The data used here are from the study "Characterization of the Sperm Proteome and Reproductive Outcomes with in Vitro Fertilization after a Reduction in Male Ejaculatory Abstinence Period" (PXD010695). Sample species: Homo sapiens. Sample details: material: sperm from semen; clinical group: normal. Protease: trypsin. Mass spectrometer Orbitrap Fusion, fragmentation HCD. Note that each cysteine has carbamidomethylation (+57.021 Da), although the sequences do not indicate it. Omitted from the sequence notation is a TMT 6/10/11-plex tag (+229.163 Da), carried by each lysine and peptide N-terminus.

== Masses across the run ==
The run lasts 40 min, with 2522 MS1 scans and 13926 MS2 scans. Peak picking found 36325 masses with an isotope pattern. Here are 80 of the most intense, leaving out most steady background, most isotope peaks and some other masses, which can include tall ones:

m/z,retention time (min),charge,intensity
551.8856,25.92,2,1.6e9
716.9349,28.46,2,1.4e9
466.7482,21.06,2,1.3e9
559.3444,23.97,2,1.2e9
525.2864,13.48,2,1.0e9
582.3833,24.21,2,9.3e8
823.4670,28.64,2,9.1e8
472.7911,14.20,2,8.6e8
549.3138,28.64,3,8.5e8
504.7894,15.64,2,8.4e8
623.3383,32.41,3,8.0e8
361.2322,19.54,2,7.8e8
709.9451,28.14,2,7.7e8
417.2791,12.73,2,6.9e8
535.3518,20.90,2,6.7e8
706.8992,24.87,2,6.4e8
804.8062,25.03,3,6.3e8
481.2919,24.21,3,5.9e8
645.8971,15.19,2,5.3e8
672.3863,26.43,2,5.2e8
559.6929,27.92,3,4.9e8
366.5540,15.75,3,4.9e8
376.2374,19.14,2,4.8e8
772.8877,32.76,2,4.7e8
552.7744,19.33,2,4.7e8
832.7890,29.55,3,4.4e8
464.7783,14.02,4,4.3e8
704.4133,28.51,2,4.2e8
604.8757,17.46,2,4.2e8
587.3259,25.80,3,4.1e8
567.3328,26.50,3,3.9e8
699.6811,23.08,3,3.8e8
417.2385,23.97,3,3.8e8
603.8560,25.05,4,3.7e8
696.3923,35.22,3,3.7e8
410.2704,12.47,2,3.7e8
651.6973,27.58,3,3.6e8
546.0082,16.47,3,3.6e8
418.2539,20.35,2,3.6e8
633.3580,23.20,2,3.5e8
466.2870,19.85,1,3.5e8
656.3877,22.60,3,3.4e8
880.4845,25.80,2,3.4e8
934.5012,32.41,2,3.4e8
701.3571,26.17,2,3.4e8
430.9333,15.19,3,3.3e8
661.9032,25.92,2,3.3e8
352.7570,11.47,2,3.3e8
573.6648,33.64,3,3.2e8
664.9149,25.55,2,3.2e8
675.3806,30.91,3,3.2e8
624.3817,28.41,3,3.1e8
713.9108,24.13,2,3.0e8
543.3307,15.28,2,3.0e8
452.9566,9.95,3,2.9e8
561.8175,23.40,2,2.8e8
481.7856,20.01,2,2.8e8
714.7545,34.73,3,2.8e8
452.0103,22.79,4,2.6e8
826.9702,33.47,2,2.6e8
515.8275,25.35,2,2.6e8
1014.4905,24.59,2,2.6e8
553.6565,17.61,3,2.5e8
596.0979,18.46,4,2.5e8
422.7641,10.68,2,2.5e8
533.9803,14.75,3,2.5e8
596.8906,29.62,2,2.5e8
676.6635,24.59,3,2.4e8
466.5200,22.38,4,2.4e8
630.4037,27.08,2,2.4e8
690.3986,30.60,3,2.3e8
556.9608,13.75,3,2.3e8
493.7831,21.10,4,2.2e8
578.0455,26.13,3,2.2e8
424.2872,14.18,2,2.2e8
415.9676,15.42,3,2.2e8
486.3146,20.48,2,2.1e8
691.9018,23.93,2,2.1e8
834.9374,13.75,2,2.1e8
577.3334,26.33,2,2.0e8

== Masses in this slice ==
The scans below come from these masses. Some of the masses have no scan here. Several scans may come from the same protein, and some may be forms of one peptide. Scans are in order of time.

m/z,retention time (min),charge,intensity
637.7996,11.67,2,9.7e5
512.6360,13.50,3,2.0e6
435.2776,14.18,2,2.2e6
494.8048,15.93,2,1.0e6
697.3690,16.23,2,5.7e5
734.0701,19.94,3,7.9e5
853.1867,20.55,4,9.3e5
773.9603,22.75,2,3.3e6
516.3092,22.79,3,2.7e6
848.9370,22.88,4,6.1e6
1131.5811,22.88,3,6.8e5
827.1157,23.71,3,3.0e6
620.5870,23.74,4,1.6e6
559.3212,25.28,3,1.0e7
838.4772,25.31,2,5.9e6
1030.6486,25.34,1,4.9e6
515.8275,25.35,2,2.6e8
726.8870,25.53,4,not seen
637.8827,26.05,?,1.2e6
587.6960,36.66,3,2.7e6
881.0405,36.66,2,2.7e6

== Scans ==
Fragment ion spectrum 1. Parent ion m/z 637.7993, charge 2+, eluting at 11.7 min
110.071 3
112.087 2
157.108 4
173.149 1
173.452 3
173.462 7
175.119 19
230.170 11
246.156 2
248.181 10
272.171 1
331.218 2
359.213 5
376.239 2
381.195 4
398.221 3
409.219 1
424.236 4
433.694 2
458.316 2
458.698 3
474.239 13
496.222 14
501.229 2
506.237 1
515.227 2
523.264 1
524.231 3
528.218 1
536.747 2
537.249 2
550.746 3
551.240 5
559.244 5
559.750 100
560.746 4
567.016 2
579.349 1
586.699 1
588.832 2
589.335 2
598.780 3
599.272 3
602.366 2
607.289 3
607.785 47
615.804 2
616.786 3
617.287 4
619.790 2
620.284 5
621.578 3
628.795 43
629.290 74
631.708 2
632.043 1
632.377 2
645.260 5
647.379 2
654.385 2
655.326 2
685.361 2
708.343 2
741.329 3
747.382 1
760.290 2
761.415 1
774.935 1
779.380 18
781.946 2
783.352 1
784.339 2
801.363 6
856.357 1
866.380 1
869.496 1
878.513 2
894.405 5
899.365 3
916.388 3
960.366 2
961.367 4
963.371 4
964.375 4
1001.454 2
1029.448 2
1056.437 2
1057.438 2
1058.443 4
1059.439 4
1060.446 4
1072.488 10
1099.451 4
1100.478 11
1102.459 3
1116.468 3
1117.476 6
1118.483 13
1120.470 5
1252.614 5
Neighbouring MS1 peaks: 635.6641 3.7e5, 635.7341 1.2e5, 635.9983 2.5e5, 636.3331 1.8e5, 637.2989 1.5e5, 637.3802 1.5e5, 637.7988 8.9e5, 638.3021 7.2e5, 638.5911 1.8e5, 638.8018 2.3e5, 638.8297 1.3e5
Fragment ions: 175.119 y1 | 246.156 y2 | 409.219 y3 | 523.264 y4 | 708.343 y6 | 779.380 y7 | 894.405 y8 | 381.195 b1 | 496.222 b2 | 866.380 b6 | 1029.448 b7 | 1100.478 b8 | 157.108 y1-H2O | 506.237 y4-NH3 | 620.284 b4-H2O | 1001.454 a7 | 1072.488 a8 | 628.795 parent-H2O^2+ | 629.290 parent-NH3^2+ | 112.087 immonium R-NH3 | 230.170 cleaved tag
Peptide: EDAANNYAR with a sodium ion in place of a proton (+21.982 Da); the site is not settled 0.90
Source protein: Tubulin alpha-1A chain (TUBA1A, Q71U36) (or a close relative)

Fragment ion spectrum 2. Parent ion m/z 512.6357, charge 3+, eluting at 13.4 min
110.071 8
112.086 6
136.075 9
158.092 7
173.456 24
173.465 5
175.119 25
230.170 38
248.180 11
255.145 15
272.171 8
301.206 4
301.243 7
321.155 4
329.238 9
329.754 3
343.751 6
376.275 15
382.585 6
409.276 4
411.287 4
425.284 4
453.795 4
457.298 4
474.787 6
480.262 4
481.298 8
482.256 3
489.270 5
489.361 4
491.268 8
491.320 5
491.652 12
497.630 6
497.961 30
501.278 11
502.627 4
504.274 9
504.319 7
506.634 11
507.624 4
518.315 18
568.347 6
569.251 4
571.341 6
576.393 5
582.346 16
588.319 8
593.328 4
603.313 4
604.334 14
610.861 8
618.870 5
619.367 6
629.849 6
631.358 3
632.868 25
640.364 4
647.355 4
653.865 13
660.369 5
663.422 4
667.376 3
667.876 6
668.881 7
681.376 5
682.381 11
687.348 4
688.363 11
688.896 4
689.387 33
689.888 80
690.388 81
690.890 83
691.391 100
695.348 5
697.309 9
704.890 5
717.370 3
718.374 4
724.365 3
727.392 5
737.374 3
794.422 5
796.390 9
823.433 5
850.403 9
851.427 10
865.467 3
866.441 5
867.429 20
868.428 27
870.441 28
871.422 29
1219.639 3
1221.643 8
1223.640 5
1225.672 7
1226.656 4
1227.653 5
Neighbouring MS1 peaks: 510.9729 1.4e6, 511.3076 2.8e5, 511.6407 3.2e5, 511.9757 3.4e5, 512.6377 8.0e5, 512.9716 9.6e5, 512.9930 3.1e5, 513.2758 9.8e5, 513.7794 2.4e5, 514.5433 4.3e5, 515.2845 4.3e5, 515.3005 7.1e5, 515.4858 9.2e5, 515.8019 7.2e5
Fragment ions: 175.119 y1 | 272.171 y2 | 501.278 y4 | 687.348 y6 | 850.403 y7 | 604.334 y8^2+ | 329.238 b1 | 343.751 b2^2+ | 425.284 b3^2+ | 453.795 b4^2+ | 518.315 b5^2+ | 582.346 b6^2+ | 632.868 b7^2+ | 158.092 y1-NH3 | 255.145 y2-NH3 | 301.243 a1 | 506.634 parent-H2O^3+ | 112.086 immonium R-NH3 | 136.075 immonium Y | 230.170 cleaved tag
Peptide: VKYGEQTPR 0.99
Source protein: Spermatogenesis-associated protein 31H1 (SPATA31H1, Q68DN1)

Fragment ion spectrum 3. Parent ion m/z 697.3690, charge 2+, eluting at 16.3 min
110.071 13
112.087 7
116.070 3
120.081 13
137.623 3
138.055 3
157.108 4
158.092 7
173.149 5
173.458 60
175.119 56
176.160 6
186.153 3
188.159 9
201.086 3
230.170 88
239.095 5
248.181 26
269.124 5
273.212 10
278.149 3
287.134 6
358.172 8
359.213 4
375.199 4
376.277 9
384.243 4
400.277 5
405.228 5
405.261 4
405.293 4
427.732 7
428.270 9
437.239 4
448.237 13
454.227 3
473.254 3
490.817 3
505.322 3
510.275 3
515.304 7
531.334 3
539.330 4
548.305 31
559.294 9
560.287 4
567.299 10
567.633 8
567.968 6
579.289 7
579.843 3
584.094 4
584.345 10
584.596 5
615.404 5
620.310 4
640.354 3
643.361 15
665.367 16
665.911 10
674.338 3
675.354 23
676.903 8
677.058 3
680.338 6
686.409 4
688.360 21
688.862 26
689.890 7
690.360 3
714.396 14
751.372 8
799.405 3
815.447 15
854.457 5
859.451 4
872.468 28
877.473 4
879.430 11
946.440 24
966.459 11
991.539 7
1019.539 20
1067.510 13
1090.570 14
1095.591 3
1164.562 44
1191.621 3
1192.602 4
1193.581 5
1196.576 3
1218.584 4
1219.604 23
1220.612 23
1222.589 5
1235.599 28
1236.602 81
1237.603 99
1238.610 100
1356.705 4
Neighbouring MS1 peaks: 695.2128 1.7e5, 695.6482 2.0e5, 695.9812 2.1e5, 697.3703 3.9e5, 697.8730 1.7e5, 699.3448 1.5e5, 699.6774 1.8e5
Fragment ions: 175.119 y1 | 375.199 y3 | 579.289 y5 | 680.338 y6 | 751.372 y7 | 879.430 y8 | 966.459 y9 | 1067.510 y10 | 428.270 b2 | 515.304 b3 | 643.361 b4 | 714.396 b5 | 815.447 b6 | 872.468 b7 | 1019.539 b8 | 1090.570 b9 | 1219.604 b10 | 157.108 y1-H2O | 158.092 y1-NH3 | 287.134 y2-NH3 | 358.172 y3-NH3 | 854.457 b7-H2O | 400.277 a2 | 991.539 a8 | 1191.621 a10 | 688.360 parent-H2O^2+ | 112.087 immonium R-NH3 | 120.081 immonium F | 230.170 cleaved tag | 688.862 parent-H2O^2+ isotope | 1220.612 b10 isotope
Peptide: PTSQATGFAER 0.99
Source protein: Spermatogenesis-associated protein 31H1 (SPATA31H1, Q68DN1)

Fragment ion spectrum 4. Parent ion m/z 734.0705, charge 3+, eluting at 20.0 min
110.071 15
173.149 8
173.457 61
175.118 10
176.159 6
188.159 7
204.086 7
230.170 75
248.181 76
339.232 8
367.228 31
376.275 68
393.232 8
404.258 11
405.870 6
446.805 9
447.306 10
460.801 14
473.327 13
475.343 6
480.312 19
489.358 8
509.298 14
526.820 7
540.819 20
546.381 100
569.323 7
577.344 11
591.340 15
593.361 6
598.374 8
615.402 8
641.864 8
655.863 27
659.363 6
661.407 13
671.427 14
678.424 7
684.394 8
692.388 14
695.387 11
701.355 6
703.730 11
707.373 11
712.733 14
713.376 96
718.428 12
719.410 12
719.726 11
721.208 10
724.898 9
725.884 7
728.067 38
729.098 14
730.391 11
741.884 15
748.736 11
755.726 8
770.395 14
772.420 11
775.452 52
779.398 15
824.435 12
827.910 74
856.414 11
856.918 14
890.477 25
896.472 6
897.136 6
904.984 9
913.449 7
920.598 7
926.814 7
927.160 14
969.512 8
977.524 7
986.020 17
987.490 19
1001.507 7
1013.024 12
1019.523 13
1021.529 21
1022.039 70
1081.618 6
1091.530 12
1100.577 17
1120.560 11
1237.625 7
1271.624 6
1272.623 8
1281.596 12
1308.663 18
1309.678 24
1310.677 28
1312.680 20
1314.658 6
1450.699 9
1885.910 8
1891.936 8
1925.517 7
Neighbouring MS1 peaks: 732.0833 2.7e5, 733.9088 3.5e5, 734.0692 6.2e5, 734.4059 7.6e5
Fragment ions: 376.275 y1 | 489.358 y2 | 546.381 y3 | 661.407 y4 | 718.428 y5 | 775.452 y6 | 890.477 y7 | 1019.523 y8 | 1120.560 y9 | 1450.699 y12 | 393.232 b1 | 404.258 b3^2+ | 920.598 b4 | 460.801 b4^2+ | 540.819 b5^2+ | 591.340 b6^2+ | 655.863 b7^2+ | 713.376 b8^2+ | 741.884 b9^2+ | 770.395 b10^2+ | 827.910 b11^2+ | 856.414 b12^2+ | 1001.507 y8-H2O | 728.067 parent-H2O^3+ | 230.170 cleaved tag | 856.918 b12^2+ isotope
Peptide: YKGICTEDGGN(deam)GIK 0.99
Source protein: Tyrosine-protein kinase JAK1 (JAK1, P23458)

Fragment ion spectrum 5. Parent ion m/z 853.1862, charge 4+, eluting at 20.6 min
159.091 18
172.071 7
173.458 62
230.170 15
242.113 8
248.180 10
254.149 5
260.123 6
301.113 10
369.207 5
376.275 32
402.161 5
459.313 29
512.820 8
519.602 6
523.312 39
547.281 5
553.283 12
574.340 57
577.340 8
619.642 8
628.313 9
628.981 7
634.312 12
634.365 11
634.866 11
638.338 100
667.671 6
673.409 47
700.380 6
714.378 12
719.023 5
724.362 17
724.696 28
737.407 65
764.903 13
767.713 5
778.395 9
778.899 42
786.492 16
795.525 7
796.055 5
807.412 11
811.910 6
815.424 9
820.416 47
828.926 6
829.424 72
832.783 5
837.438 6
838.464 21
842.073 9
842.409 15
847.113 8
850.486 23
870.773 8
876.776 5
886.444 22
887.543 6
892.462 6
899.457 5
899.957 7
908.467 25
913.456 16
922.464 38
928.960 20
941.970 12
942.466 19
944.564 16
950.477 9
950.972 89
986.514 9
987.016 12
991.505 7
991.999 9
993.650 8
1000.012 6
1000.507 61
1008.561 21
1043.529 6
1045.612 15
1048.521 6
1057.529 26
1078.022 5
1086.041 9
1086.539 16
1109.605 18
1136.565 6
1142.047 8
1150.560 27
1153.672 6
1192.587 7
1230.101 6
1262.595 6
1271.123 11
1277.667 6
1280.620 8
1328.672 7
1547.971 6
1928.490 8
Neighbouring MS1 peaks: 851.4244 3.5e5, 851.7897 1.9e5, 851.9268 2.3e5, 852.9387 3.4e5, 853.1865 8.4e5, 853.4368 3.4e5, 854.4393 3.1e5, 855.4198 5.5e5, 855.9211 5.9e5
Fragment ions: 376.275 y1 | 523.312 y2 | 638.338 y3 | 737.407 y4 | 369.207 y4^2+ | 850.486 y5 | 1008.561 y7 | 1109.605 y8 | 795.525 b3 | 512.820 b5^2+ | 1153.672 b6 | 577.340 b6^2+ | 634.365 b7^2+ | 714.378 b8^2+ | 778.899 b9^2+ | 519.602 b9^3+ | 829.424 b10^2+ | 553.283 b10^3+ | 922.464 b11^2+ | 950.972 b12^2+ | 634.312 b12^3+ | 1000.507 b13^2+ | 1057.529 b14^2+ | 1086.041 b15^2+ | 724.362 b15^3+ | 1150.560 b16^2+ | 459.313 y2-CH4SO | 574.340 y3-CH4SO | 673.409 y4-CH4SO | 786.492 y5-CH4SO | 887.543 y6-CH4SO | 944.564 y7-CH4SO | 1045.612 y8-CH4SO | 1277.667 y10-H2O | 820.416 b10-H2O^2+ | 913.456 b11-H2O^2+ | 941.970 b12-H2O^2+ | 942.466 b12-NH3^2+ | 991.999 b13-NH3^2+ | 1048.521 b14-H2O^2+ | 1142.047 b16-NH3^2+ | 1271.123 b19-H2O^2+ | 172.071 int(NG) | 242.113 int(TGT-H2O) | 260.123 int(TGT) | 301.113 int(NGE) | 402.161 int(NGET) | 159.091 immonium W | 230.170 cleaved tag | 634.866 b7^2+ isotope | 724.696 b15^3+ isotope | 1086.539 b15^2+ isotope
Peptide: AKHTQENCETWGVNGETGTLVDM(ox)K picked at isotope +1 0.99
Source protein: T-complex protein 1 subunit gamma (CCT3, P49368)

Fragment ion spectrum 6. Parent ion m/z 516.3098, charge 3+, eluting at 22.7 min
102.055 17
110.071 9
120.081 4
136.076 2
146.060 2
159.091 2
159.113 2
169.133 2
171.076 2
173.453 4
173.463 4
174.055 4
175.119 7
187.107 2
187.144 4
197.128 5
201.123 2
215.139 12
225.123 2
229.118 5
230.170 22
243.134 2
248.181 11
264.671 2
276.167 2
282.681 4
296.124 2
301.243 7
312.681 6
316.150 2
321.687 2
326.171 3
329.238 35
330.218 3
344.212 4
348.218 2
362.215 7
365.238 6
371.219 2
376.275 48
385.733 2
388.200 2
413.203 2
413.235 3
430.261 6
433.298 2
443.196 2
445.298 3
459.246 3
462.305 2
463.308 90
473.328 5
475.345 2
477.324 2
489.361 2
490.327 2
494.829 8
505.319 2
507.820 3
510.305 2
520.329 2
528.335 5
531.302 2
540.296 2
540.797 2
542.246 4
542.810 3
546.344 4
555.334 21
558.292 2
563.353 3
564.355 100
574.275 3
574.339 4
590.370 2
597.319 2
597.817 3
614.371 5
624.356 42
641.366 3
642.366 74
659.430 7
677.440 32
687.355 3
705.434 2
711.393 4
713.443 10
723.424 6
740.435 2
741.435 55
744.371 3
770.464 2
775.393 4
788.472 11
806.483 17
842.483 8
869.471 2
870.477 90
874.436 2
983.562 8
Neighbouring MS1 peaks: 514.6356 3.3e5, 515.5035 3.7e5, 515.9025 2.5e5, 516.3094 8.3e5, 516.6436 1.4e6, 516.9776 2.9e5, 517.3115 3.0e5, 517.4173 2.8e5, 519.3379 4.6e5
Fragment ions: 376.275 y1 | 463.308 y2 | 564.355 y3 | 282.681 y3^2+ | 677.440 y4 | 806.483 y5 | 329.238 b1 | 555.334 b3 | 642.366 b4 | 741.435 b5 | 870.477 b6 | 983.562 b7 | 445.298 y2-H2O | 546.344 y3-H2O | 659.430 y4-H2O | 330.218 y4-H2O^2+ | 788.472 y5-H2O | 624.356 b4-H2O | 723.424 b5-H2O | 301.243 a1 | 614.371 a4 | 713.443 a5 | 842.483 a6 | 510.305 parent-H2O^3+ | 159.113 int(SV-CO) | 187.107 int(SV) | 187.144 int(LT-CO) | 197.128 int(LT-H2O) | 201.123 int(VE-CO) | 215.139 int(LT) | 225.123 int(EL-H2O) | 229.118 int(VE) | 243.134 int(EL) | 316.150 int(ESV) | 413.203 int(PESV) | 542.246 int(PESVE) | 102.055 immonium E | 230.170 cleaved tag
Peptide: VPESVELTSK 0.99
Source protein: Spermatogenesis-associated protein 31H1 (SPATA31H1, Q68DN1)

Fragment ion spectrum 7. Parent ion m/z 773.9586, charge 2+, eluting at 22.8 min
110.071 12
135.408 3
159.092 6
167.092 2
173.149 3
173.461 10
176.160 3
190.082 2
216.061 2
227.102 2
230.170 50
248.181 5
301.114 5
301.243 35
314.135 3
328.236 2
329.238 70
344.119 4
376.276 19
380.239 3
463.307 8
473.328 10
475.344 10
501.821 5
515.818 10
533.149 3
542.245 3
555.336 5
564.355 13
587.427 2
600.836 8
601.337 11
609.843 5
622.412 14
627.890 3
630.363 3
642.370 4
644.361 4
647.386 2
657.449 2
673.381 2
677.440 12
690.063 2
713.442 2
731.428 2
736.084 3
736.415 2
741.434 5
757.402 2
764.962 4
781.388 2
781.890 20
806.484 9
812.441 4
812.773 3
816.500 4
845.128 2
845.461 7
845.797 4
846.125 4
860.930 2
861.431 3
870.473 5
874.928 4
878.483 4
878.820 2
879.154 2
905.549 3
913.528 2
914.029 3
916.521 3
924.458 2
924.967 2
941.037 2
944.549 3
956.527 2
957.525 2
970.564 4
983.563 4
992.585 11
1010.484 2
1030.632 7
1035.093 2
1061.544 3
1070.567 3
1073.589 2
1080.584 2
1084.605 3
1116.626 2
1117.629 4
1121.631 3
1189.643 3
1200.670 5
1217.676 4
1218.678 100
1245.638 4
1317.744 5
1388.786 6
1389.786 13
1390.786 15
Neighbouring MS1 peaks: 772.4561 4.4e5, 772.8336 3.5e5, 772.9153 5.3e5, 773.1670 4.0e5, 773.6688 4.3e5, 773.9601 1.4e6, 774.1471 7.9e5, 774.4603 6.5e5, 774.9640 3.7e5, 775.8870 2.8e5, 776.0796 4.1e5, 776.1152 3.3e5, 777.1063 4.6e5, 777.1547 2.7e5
Same neutral mass as scan 6, in a different charge state and at about the same time. Shared peaks include that scan's b5, b6, b7, y1, y2, y3, y4 and y5.
Fragment ions: 376.276 y1 | 463.307 y2 | 564.355 y3 | 677.440 y4 | 806.484 y5 | 905.549 y6 | 992.585 y7 | 1121.631 y8 | 1218.678 y9 | 609.843 y9^2+ | 329.238 b1 | 555.336 b3 | 642.370 b4 | 741.434 b5 | 870.473 b6 | 983.563 b7 | 1084.605 b8 | 1200.670 y9-H2O | 600.836 y9-H2O^2+ | 601.337 y9-NH3^2+ | 301.243 a1 | 713.442 a5 | 764.962 parent-H2O^2+ | 227.102 int(PE) | 314.135 int(PES) | 542.245 int(PESVE) | 230.170 cleaved tag
Peptide: VPESVELTSK 0.99
Source protein: Spermatogenesis-associated protein 31H1 (SPATA31H1, Q68DN1)

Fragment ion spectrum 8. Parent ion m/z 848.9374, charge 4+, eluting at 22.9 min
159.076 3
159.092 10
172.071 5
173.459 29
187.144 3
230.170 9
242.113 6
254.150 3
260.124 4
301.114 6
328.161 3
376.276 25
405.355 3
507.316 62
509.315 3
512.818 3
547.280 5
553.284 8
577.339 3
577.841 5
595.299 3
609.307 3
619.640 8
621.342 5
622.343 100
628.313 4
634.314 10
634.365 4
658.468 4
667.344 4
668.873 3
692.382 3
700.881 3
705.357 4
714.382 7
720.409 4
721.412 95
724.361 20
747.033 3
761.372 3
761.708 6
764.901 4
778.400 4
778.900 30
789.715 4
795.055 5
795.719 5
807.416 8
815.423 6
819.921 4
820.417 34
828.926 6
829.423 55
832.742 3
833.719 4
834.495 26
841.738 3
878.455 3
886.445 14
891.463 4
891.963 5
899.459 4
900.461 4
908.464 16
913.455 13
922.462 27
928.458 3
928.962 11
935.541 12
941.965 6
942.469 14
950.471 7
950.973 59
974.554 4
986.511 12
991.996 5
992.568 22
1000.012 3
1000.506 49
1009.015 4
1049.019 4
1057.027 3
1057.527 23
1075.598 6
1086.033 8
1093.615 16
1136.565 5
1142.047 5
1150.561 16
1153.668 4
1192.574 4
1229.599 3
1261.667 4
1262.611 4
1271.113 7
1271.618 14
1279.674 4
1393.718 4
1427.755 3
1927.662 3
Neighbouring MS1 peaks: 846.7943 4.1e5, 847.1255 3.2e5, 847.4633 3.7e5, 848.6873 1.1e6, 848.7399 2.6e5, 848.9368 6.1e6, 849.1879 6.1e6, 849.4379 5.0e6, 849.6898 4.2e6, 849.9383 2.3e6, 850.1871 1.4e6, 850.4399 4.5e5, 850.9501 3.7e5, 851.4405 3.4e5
Fragment ions: 376.276 y1 | 507.316 y2 | 622.343 y3 | 721.412 y4 | 834.495 y5 | 935.541 y6 | 992.568 y7 | 1093.615 y8 | 1279.674 y10 | 1393.718 y11 | 658.468 b2 | 512.818 b5^2+ | 1153.668 b6 | 577.339 b6^2+ | 634.365 b7^2+ | 1427.755 b8 | 714.382 b8^2+ | 778.900 b9^2+ | 829.423 b10^2+ | 553.284 b10^3+ | 922.462 b11^2+ | 950.973 b12^2+ | 634.314 b12^3+ | 1000.506 b13^2+ | 667.344 b13^3+ | 1057.527 b14^2+ | 705.357 b14^3+ | 1086.033 b15^2+ | 724.361 b15^3+ | 1150.561 b16^2+ | 1229.599 b18^2+ | 974.554 y7-H2O | 1075.598 y8-H2O | 1261.667 y10-H2O | 820.417 b10-H2O^2+ | 913.455 b11-H2O^2+ | 941.965 b12-H2O^2+ | 942.469 b12-NH3^2+ | 991.996 b13-NH3^2+ | 1049.019 b14-NH3^2+ | 1142.047 b16-NH3^2+ | 1192.574 b17-NH3^2+ | 1271.113 b19-H2O^2+ | 1271.618 b19-NH3^2+ | 159.076 int(TG) | 172.071 int(NG) | 242.113 int(TGT-H2O) | 260.124 int(TGT) | 301.114 int(NGE) | 328.161 int(GVNG) | 159.092 immonium W | 230.170 cleaved tag
Peptide: AKHTQENCETWGVNGETGTLVDMK 0.99
Source protein: T-complex protein 1 subunit gamma (CCT3, P49368)

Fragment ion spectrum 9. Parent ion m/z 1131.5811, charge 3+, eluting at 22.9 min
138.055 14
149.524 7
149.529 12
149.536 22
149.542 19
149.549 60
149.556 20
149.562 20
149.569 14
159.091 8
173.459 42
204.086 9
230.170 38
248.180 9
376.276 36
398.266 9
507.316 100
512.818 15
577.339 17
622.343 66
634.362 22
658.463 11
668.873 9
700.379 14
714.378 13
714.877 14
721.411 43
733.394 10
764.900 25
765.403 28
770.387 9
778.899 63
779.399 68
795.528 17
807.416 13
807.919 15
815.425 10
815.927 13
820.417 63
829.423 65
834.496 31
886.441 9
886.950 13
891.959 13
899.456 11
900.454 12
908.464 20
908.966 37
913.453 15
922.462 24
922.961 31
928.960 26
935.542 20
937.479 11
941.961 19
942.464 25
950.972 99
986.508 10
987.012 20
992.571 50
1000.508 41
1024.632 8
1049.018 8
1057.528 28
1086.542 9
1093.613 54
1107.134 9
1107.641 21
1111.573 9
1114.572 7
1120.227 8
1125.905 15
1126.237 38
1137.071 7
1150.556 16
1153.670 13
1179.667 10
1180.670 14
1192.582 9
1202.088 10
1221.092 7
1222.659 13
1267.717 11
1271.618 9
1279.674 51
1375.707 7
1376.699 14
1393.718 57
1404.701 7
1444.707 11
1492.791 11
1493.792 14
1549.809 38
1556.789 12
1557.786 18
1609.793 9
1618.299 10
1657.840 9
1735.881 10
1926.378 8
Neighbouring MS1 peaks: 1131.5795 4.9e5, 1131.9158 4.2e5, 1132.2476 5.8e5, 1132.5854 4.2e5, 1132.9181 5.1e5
The same neutral mass as scan 8, in a different charge state and at about the same time. Recurring here: scan 8's y3, y4, y5, y6, y7, y8, y10 and y11.
Fragment ions: 376.276 y1 | 507.316 y2 | 622.343 y3 | 721.411 y4 | 834.496 y5 | 935.542 y6 | 992.571 y7 | 1093.613 y8 | 1222.659 y9 | 1279.674 y10 | 1393.718 y11 | 1492.791 y12 | 1549.809 y13 | 1735.881 y14 | 658.463 b2 | 795.528 b3 | 398.266 b3^2+ | 1024.632 b5 | 512.818 b5^2+ | 1153.670 b6 | 577.339 b6^2+ | 1267.717 b7 | 634.362 b7^2+ | 714.378 b8^2+ | 1556.789 b9 | 778.899 b9^2+ | 1657.840 b10 | 829.423 b10^2+ | 922.462 b11^2+ | 950.972 b12^2+ | 1000.508 b13^2+ | 1057.528 b14^2+ | 1150.556 b16^2+ | 1375.707 y11-H2O | 1376.699 y11-NH3 | 770.387 b9-NH3^2+ | 820.417 b10-H2O^2+ | 913.453 b11-H2O^2+ | 941.961 b12-H2O^2+ | 942.464 b12-NH3^2+ | 1049.018 b14-NH3^2+ | 1221.092 b18-NH3^2+ | 1125.905 parent-NH3^3+ | 159.091 immonium W | 230.170 cleaved tag | 714.877 b8^2+ isotope | 779.399 b9^2+ isotope | 922.961 b11^2+ isotope | 1126.237 parent-NH3^3+ isotope | 1493.792 y12 isotope | 1557.786 b9 isotope
Peptide: AKHTQENCETWGVNGETGTLVDMK 0.99
Source protein: T-complex protein 1 subunit gamma (CCT3, P49368)

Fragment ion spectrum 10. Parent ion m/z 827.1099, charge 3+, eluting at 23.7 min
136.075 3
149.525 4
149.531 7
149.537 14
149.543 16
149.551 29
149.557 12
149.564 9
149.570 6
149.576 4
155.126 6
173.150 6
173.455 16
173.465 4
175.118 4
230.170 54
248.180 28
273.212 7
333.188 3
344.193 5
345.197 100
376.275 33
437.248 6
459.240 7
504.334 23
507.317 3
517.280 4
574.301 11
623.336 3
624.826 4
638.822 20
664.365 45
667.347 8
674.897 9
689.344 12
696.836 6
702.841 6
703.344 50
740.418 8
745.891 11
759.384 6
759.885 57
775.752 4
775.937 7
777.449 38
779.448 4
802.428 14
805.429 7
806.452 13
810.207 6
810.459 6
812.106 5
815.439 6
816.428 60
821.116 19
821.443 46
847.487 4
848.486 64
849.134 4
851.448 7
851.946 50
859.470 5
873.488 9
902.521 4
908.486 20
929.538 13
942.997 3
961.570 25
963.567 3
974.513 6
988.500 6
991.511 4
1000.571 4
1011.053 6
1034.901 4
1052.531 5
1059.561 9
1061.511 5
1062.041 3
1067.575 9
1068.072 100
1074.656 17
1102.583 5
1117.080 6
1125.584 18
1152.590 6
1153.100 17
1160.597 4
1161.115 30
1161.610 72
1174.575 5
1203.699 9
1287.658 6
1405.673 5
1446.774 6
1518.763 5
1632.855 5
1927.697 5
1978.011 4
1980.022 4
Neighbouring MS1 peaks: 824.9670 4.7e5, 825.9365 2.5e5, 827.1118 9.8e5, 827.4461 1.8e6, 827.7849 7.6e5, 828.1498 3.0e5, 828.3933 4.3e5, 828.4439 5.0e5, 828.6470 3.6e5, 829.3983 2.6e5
Fragment ions: 376.275 y1 | 504.334 y2 | 664.365 y3 | 777.449 y4 | 848.486 y5 | 961.570 y6 | 1074.656 y7 | 1203.699 y8 | 1446.774 y10 | 902.521 y11^2+ | 1011.053 y13^2+ | 1068.072 y14^2+ | 345.197 b1 | 459.240 b2 | 517.280 b5^2+ | 574.301 b6^2+ | 638.822 b7^2+ | 1405.673 b8 | 703.344 b8^2+ | 1518.763 b9 | 759.885 b9^2+ | 816.428 b10^2+ | 851.946 b11^2+ | 908.486 b12^2+ | 988.500 b13^2+ | 1052.531 b14^2+ | 1059.561 y14-NH3^2+ | 821.116 parent-H2O^3+ | 821.443 parent-NH3^3+ | 230.170 cleaved tag
Peptide: N(deam)NCGKNEELIALCQK 0.90
Source protein: Beta-defensin 106 (DEFB106A, Q8N104)

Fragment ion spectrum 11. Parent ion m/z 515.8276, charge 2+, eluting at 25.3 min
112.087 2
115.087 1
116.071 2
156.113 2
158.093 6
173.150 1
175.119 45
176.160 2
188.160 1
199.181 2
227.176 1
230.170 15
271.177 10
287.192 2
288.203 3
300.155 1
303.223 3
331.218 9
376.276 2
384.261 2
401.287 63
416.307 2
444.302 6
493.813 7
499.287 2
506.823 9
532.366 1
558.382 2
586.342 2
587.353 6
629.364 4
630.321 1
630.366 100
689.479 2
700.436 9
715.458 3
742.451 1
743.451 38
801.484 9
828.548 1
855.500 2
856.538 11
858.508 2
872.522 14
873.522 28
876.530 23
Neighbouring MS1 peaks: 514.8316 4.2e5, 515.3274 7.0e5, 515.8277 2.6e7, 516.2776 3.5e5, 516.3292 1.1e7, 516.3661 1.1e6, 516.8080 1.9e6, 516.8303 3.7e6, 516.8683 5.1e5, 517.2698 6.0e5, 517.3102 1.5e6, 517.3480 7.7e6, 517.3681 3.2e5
Fragment ions: 175.119 y1 | 288.203 y2 | 401.287 y3 | 587.353 y5 | 700.436 y6 | 331.218 b1 | 444.302 b2 | 630.366 b4 | 743.451 b5 | 856.538 b6 | 158.093 y1-NH3 | 271.177 y2-NH3 | 384.261 y3-NH3 | 499.287 y4-NH3 | 303.223 a1 | 416.307 a2 | 715.458 a5 | 506.823 parent-H2O^2+ | 199.181 int(II-CO) | 227.176 int(II) | 300.155 int(IAD) | 112.087 immonium R-NH3 | 230.170 cleaved tag
Peptide: TIADIIR 0.85
Source protein: T-complex protein 1 subunit gamma (CCT3, P49368) (or a close relative)

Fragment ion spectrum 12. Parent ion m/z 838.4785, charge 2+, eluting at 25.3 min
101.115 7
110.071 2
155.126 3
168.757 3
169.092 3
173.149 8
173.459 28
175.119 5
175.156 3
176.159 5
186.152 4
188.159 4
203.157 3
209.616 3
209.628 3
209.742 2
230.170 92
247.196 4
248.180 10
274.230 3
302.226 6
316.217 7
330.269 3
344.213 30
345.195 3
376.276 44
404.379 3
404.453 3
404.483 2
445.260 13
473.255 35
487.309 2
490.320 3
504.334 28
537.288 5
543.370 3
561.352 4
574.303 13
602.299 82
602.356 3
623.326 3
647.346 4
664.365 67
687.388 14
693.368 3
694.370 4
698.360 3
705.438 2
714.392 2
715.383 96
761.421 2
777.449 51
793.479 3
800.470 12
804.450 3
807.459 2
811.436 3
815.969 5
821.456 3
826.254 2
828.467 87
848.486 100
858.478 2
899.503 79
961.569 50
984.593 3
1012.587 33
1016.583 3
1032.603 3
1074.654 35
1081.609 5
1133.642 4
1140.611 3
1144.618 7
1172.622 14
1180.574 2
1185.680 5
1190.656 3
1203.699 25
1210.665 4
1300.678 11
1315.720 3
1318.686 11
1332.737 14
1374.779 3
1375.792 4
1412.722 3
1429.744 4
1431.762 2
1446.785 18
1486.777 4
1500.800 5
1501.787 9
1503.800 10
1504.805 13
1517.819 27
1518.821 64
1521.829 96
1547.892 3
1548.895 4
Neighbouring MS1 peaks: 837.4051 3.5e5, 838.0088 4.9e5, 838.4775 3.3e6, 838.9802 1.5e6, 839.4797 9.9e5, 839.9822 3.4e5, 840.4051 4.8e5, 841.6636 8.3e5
Relative to scan 10, this peptide measures about 803.37 Da lighter. Recurring here: that scan's y1, y2, y3, y4, y5, y6, y7 and y8. Moved by the same mass: scan 10's b8 to 602.299 (b3 here), b9 to 715.383 (b4 here).
Fragment ions: 376.276 y1 | 504.334 y2 | 664.365 y3 | 777.449 y4 | 848.486 y5 | 961.569 y6 | 1074.654 y7 | 1203.699 y8 | 602.356 y8^2+ | 1332.737 y9 | 344.213 b1 | 473.255 b2 | 602.299 b3 | 715.383 b4 | 828.467 b5 | 899.503 b6 | 1012.587 b7 | 1172.622 b8 | 1300.678 b9 | 487.309 y2-NH3 | 1185.680 y8-H2O | 1315.720 y9-NH3 | 698.360 b4-NH3 | 811.436 b5-NH3 | 316.217 a1 | 445.260 a2 | 574.303 a3 | 687.388 a4 | 800.470 a5 | 984.593 a7 | 1144.618 a8 | 230.170 cleaved tag
Peptide: NEELIALCQK 0.99
Source protein: Beta-defensin 106 (DEFB106A, Q8N104)

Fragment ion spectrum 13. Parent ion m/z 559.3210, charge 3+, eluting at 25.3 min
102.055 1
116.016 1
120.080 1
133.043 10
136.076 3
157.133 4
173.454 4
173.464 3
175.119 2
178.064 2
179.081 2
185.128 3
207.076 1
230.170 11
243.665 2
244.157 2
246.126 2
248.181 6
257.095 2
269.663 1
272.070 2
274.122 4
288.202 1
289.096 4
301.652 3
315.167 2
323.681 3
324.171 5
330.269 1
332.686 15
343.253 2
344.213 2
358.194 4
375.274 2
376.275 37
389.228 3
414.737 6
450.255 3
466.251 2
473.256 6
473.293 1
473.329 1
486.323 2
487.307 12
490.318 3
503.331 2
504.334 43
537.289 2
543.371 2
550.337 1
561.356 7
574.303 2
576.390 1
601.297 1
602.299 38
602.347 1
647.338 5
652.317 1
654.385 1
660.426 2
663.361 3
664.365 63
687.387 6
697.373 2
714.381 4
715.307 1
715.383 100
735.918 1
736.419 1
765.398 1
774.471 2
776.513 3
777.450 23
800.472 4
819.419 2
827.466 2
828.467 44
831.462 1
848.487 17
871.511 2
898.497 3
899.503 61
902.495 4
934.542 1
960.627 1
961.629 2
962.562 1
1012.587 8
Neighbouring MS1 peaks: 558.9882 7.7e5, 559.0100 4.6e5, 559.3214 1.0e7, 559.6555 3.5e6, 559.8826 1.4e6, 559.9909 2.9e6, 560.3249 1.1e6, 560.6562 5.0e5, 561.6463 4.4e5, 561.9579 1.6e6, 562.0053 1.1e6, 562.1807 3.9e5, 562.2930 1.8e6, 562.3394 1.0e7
Same neutral mass as scan 12, in a different charge state and at about the same time. Recurring here: scan 12's b6, b7, y1, y2, y3, y4, y5 and y8^2+.
Fragment ions: 376.275 y1 | 504.334 y2 | 664.365 y3 | 332.686 y3^2+ | 777.450 y4 | 389.228 y4^2+ | 848.487 y5 | 602.347 y8^2+ | 344.213 b1 | 473.256 b2 | 602.299 b3 | 715.383 b4 | 828.467 b5 | 899.503 b6 | 1012.587 b7 | 486.323 y2-H2O | 487.307 y2-NH3 | 244.157 y2-NH3^2+ | 647.338 y3-NH3 | 324.171 y3-NH3^2+ | 831.462 y5-NH3 | 697.373 b4-H2O | 574.303 a3 | 687.387 a4 | 800.472 a5 | 871.511 a6 | 157.133 int(IA-CO) | 185.128 int(IA) | 246.126 int(LC-CO) | 274.122 int(LC) | 289.096 int(CQ) | 102.055 immonium E | 133.043 immonium C(cam) | 230.170 cleaved tag
Peptide: NEELIALCQK 0.99
Source protein: Beta-defensin 106 (DEFB106A, Q8N104)

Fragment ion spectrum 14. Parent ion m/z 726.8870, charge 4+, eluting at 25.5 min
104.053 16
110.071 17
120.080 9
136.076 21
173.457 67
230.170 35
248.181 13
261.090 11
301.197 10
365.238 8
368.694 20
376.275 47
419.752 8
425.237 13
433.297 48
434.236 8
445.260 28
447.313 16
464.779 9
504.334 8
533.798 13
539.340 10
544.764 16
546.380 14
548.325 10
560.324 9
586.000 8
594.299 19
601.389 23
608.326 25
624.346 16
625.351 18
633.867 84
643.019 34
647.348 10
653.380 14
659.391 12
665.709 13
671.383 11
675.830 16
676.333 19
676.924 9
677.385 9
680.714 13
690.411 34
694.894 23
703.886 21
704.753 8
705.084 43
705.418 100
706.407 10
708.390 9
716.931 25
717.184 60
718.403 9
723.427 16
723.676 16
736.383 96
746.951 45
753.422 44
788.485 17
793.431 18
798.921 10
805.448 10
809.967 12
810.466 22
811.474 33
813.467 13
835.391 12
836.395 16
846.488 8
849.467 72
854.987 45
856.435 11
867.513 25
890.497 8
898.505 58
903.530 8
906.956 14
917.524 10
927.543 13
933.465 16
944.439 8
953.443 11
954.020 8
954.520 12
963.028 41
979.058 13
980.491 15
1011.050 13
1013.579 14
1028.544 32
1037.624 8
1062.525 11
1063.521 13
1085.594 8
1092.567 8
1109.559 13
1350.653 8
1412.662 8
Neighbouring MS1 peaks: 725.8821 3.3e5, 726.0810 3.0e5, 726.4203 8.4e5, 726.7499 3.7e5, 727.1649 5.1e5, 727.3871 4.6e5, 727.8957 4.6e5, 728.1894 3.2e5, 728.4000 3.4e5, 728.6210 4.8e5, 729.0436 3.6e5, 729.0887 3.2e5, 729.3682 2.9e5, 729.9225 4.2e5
Fragment ions: 376.275 y1 | 447.313 y2 | 1013.579 y7 | 633.867 y9^2+ | 690.411 y10^2+ | 746.951 y11^2+ | 811.474 y12^2+ | 854.987 y13^2+ | 898.505 y14^2+ | 963.028 y15^2+ | 1028.544 y16^2+ | 445.260 b2 | 608.326 b3 | 736.383 b4 | 849.467 b5 | 1109.559 b7 | 1412.662 b10 | 705.418 y4-NH3 | 625.351 y9-NH3^2+ | 954.020 y15-H2O^2+ | 954.520 y15-NH3^2+ | 708.390 a4 | 261.090 int(ME) | 104.053 immonium M | 110.071 immonium H | 120.080 immonium F | 136.076 immonium Y | 230.170 cleaved tag
Peptide: TNYQIMESSELIPRPGHQFAK 0.90
Source protein: Spermatogenesis-associated protein 31H1 (SPATA31H1, Q68DN1)

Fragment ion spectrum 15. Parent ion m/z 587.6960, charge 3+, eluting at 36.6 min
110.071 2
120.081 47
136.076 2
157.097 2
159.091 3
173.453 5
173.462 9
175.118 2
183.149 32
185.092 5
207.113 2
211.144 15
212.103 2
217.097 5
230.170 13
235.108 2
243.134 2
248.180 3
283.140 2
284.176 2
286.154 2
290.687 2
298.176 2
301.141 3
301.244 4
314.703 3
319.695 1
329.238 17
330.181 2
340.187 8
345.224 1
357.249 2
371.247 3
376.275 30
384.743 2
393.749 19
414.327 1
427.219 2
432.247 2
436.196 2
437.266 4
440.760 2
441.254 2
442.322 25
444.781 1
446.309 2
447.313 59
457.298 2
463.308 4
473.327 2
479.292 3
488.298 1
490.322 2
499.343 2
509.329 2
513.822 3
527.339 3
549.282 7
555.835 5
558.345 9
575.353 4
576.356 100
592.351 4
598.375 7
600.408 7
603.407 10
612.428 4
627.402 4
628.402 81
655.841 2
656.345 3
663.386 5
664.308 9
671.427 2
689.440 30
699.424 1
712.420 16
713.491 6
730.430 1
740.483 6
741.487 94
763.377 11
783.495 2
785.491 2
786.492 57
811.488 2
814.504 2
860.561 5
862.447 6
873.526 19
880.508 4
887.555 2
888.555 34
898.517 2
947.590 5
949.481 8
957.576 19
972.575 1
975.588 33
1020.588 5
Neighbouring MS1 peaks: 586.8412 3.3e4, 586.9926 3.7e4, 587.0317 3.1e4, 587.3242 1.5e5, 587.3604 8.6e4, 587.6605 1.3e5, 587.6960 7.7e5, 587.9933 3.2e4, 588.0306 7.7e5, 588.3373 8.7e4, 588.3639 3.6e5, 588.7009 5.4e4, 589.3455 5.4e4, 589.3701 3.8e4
Fragment ions: 376.275 y1 | 447.313 y2 | 576.356 y3 | 689.440 y4 | 345.224 y4^2+ | 786.492 y5 | 393.749 y5^2+ | 873.526 y6 | 437.266 y6^2+ | 1020.588 y7 | 329.238 b1 | 442.322 b2 | 628.402 b3 | 741.487 b4 | 888.555 b5 | 975.588 b6 | 558.345 y3-H2O | 671.427 y4-H2O | 384.743 y5-H2O^2+ | 957.576 b6-H2O | 301.244 a1 | 414.327 a2 | 600.408 a3 | 713.491 a4 | 860.561 a5 | 947.590 a6 | 157.097 int(SP-CO) | 183.149 int(PI-CO) | 185.092 int(SP) | 207.113 int(FS-CO) | 211.144 int(PI) | 217.097 int(FS-H2O) | 235.108 int(FS) | 243.134 int(IE) | 298.176 int(SPI) | 340.187 int(PIE) | 427.219 int(SPIE) | 120.081 immonium F | 159.091 immonium W | 230.170 cleaved tag
Peptide: VLWIFSPIEAK 0.99
Source protein: Cilia- and flagella-associated protein 65 (CFAP65, Q6ZU64)
Looks chimeric with: VPTANVSVVDLTCR, charge 3, m/z 587.32; its peaks: 175.118 y1 | 436.196 y3 | 527.339 b3 | 549.282 y4 | 598.375 b4 | 664.308 y5 | 712.420 b5 | 763.377 y6 | 811.488 b6 | 862.447 y7 | 898.517 b7 | 949.481 y8

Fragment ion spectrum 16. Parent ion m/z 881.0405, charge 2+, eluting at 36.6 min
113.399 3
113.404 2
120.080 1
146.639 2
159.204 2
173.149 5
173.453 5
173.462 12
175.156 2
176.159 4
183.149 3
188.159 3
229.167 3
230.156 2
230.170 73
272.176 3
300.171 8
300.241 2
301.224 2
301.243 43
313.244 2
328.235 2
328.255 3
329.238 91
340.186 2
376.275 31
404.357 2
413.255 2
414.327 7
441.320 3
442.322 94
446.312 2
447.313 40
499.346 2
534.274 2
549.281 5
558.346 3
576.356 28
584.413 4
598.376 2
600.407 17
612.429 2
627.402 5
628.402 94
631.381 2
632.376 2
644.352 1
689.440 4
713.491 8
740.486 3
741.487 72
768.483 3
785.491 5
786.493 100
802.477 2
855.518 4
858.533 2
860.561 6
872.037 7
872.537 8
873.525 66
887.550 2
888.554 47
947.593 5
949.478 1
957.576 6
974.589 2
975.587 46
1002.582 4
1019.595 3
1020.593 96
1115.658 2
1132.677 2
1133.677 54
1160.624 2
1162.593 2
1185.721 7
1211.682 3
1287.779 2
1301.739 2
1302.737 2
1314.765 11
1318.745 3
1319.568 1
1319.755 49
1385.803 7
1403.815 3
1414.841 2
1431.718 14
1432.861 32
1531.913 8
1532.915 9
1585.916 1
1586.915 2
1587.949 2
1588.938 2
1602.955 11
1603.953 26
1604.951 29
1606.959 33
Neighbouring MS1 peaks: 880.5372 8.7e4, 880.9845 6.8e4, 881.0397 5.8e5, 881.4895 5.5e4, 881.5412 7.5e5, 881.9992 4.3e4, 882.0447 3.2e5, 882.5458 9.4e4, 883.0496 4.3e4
Same neutral mass as scan 15, at another charge and at about the same time. Shared peaks include that scan's b6, y1, y2, y3, y4, y5, y6 and y7.
Fragment ions: 376.275 y1 | 447.313 y2 | 576.356 y3 | 689.440 y4 | 786.493 y5 | 873.525 y6 | 1020.593 y7 | 1133.677 y8 | 1319.755 y9 | 329.238 b1 | 442.322 b2 | 628.402 b3 | 741.487 b4 | 888.554 b5 | 975.587 b6 | 1185.721 b8 | 1314.765 b9 | 1385.803 b10 | 558.346 y3-H2O | 768.483 y5-H2O | 855.518 y6-H2O | 1002.582 y7-H2O | 1115.658 y8-H2O | 1301.739 y9-H2O | 1302.737 y9-NH3 | 1414.841 y10-H2O | 957.576 b6-H2O | 301.243 a1 | 414.327 a2 | 600.407 a3 | 713.491 a4 | 860.561 a5 | 947.593 a6 | 872.037 parent-H2O^2+ | 272.176 int(LW-CO) | 300.171 int(LW) | 340.186 int(PIE) | 413.255 int(LWI) | 534.274 int(WIFS) | 120.080 immonium F | 230.170 cleaved tag | 872.537 parent-H2O^2+ isotope
Peptide: VLWIFSPIEAK 0.99
Source protein: Cilia- and flagella-associated protein 65 (CFAP65, Q6ZU64)

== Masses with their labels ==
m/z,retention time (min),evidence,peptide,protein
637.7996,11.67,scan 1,"EDAANNYAR plus a sodium ion in place of a proton (+21.982 Da), site not determined",TUBA1A (or a close relative)
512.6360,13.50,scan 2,VKYGEQTPR,SPATA31H1
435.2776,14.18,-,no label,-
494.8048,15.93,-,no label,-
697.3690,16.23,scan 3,PTSQATGFAER,SPATA31H1
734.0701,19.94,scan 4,YKGICTEDGGN(deam)GIK,JAK1
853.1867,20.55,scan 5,AKHTQENCETWGVNGETGTLVDM(ox)K picked at isotope +1,CCT3
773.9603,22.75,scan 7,VPESVELTSK,SPATA31H1
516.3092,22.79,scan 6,VPESVELTSK,SPATA31H1
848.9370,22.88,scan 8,AKHTQENCETWGVNGETGTLVDMK,CCT3
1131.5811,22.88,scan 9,AKHTQENCETWGVNGETGTLVDMK,CCT3
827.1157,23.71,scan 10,N(deam)NCGKNEELIALCQK,DEFB106A
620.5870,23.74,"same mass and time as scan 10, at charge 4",N(deam)NCGKNEELIALCQK,DEFB106A
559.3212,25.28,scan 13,NEELIALCQK,DEFB106A
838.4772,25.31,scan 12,NEELIALCQK,DEFB106A
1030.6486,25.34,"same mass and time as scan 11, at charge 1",TIADIIR,CCT3 (or a close relative)
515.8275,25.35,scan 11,TIADIIR,CCT3 (or a close relative)
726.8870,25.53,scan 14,TNYQIMESSELIPRPGHQFAK,SPATA31H1
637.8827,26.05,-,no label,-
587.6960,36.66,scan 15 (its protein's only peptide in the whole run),VLWIFSPIEAK,CFAP65 (rests on one peptide)
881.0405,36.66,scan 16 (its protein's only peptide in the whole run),VLWIFSPIEAK,CFAP65 (rests on one peptide)

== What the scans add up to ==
- Scans 2, 3, 6, 7 and 14: 4 peptides of Spermatogenesis-associated protein 31H1 (SPATA31H1, Q68DN1). These scans cover residues 102-131, 297-307 and 358-367 of its 1984 residues.
- Scans 5, 8, 9 and 11: 2 peptides of T-complex protein 1 subunit gamma (CCT3, P49368). These scans cover residues 32-38 and 468-491 of its 545 residues. 1 of the peptides could also come from a close relative.
- Scans 10, 12 and 13: 2 peptides of Beta-defensin 106 (DEFB106A, Q8N104). These scans cover residues 35-49 of its 65 residues.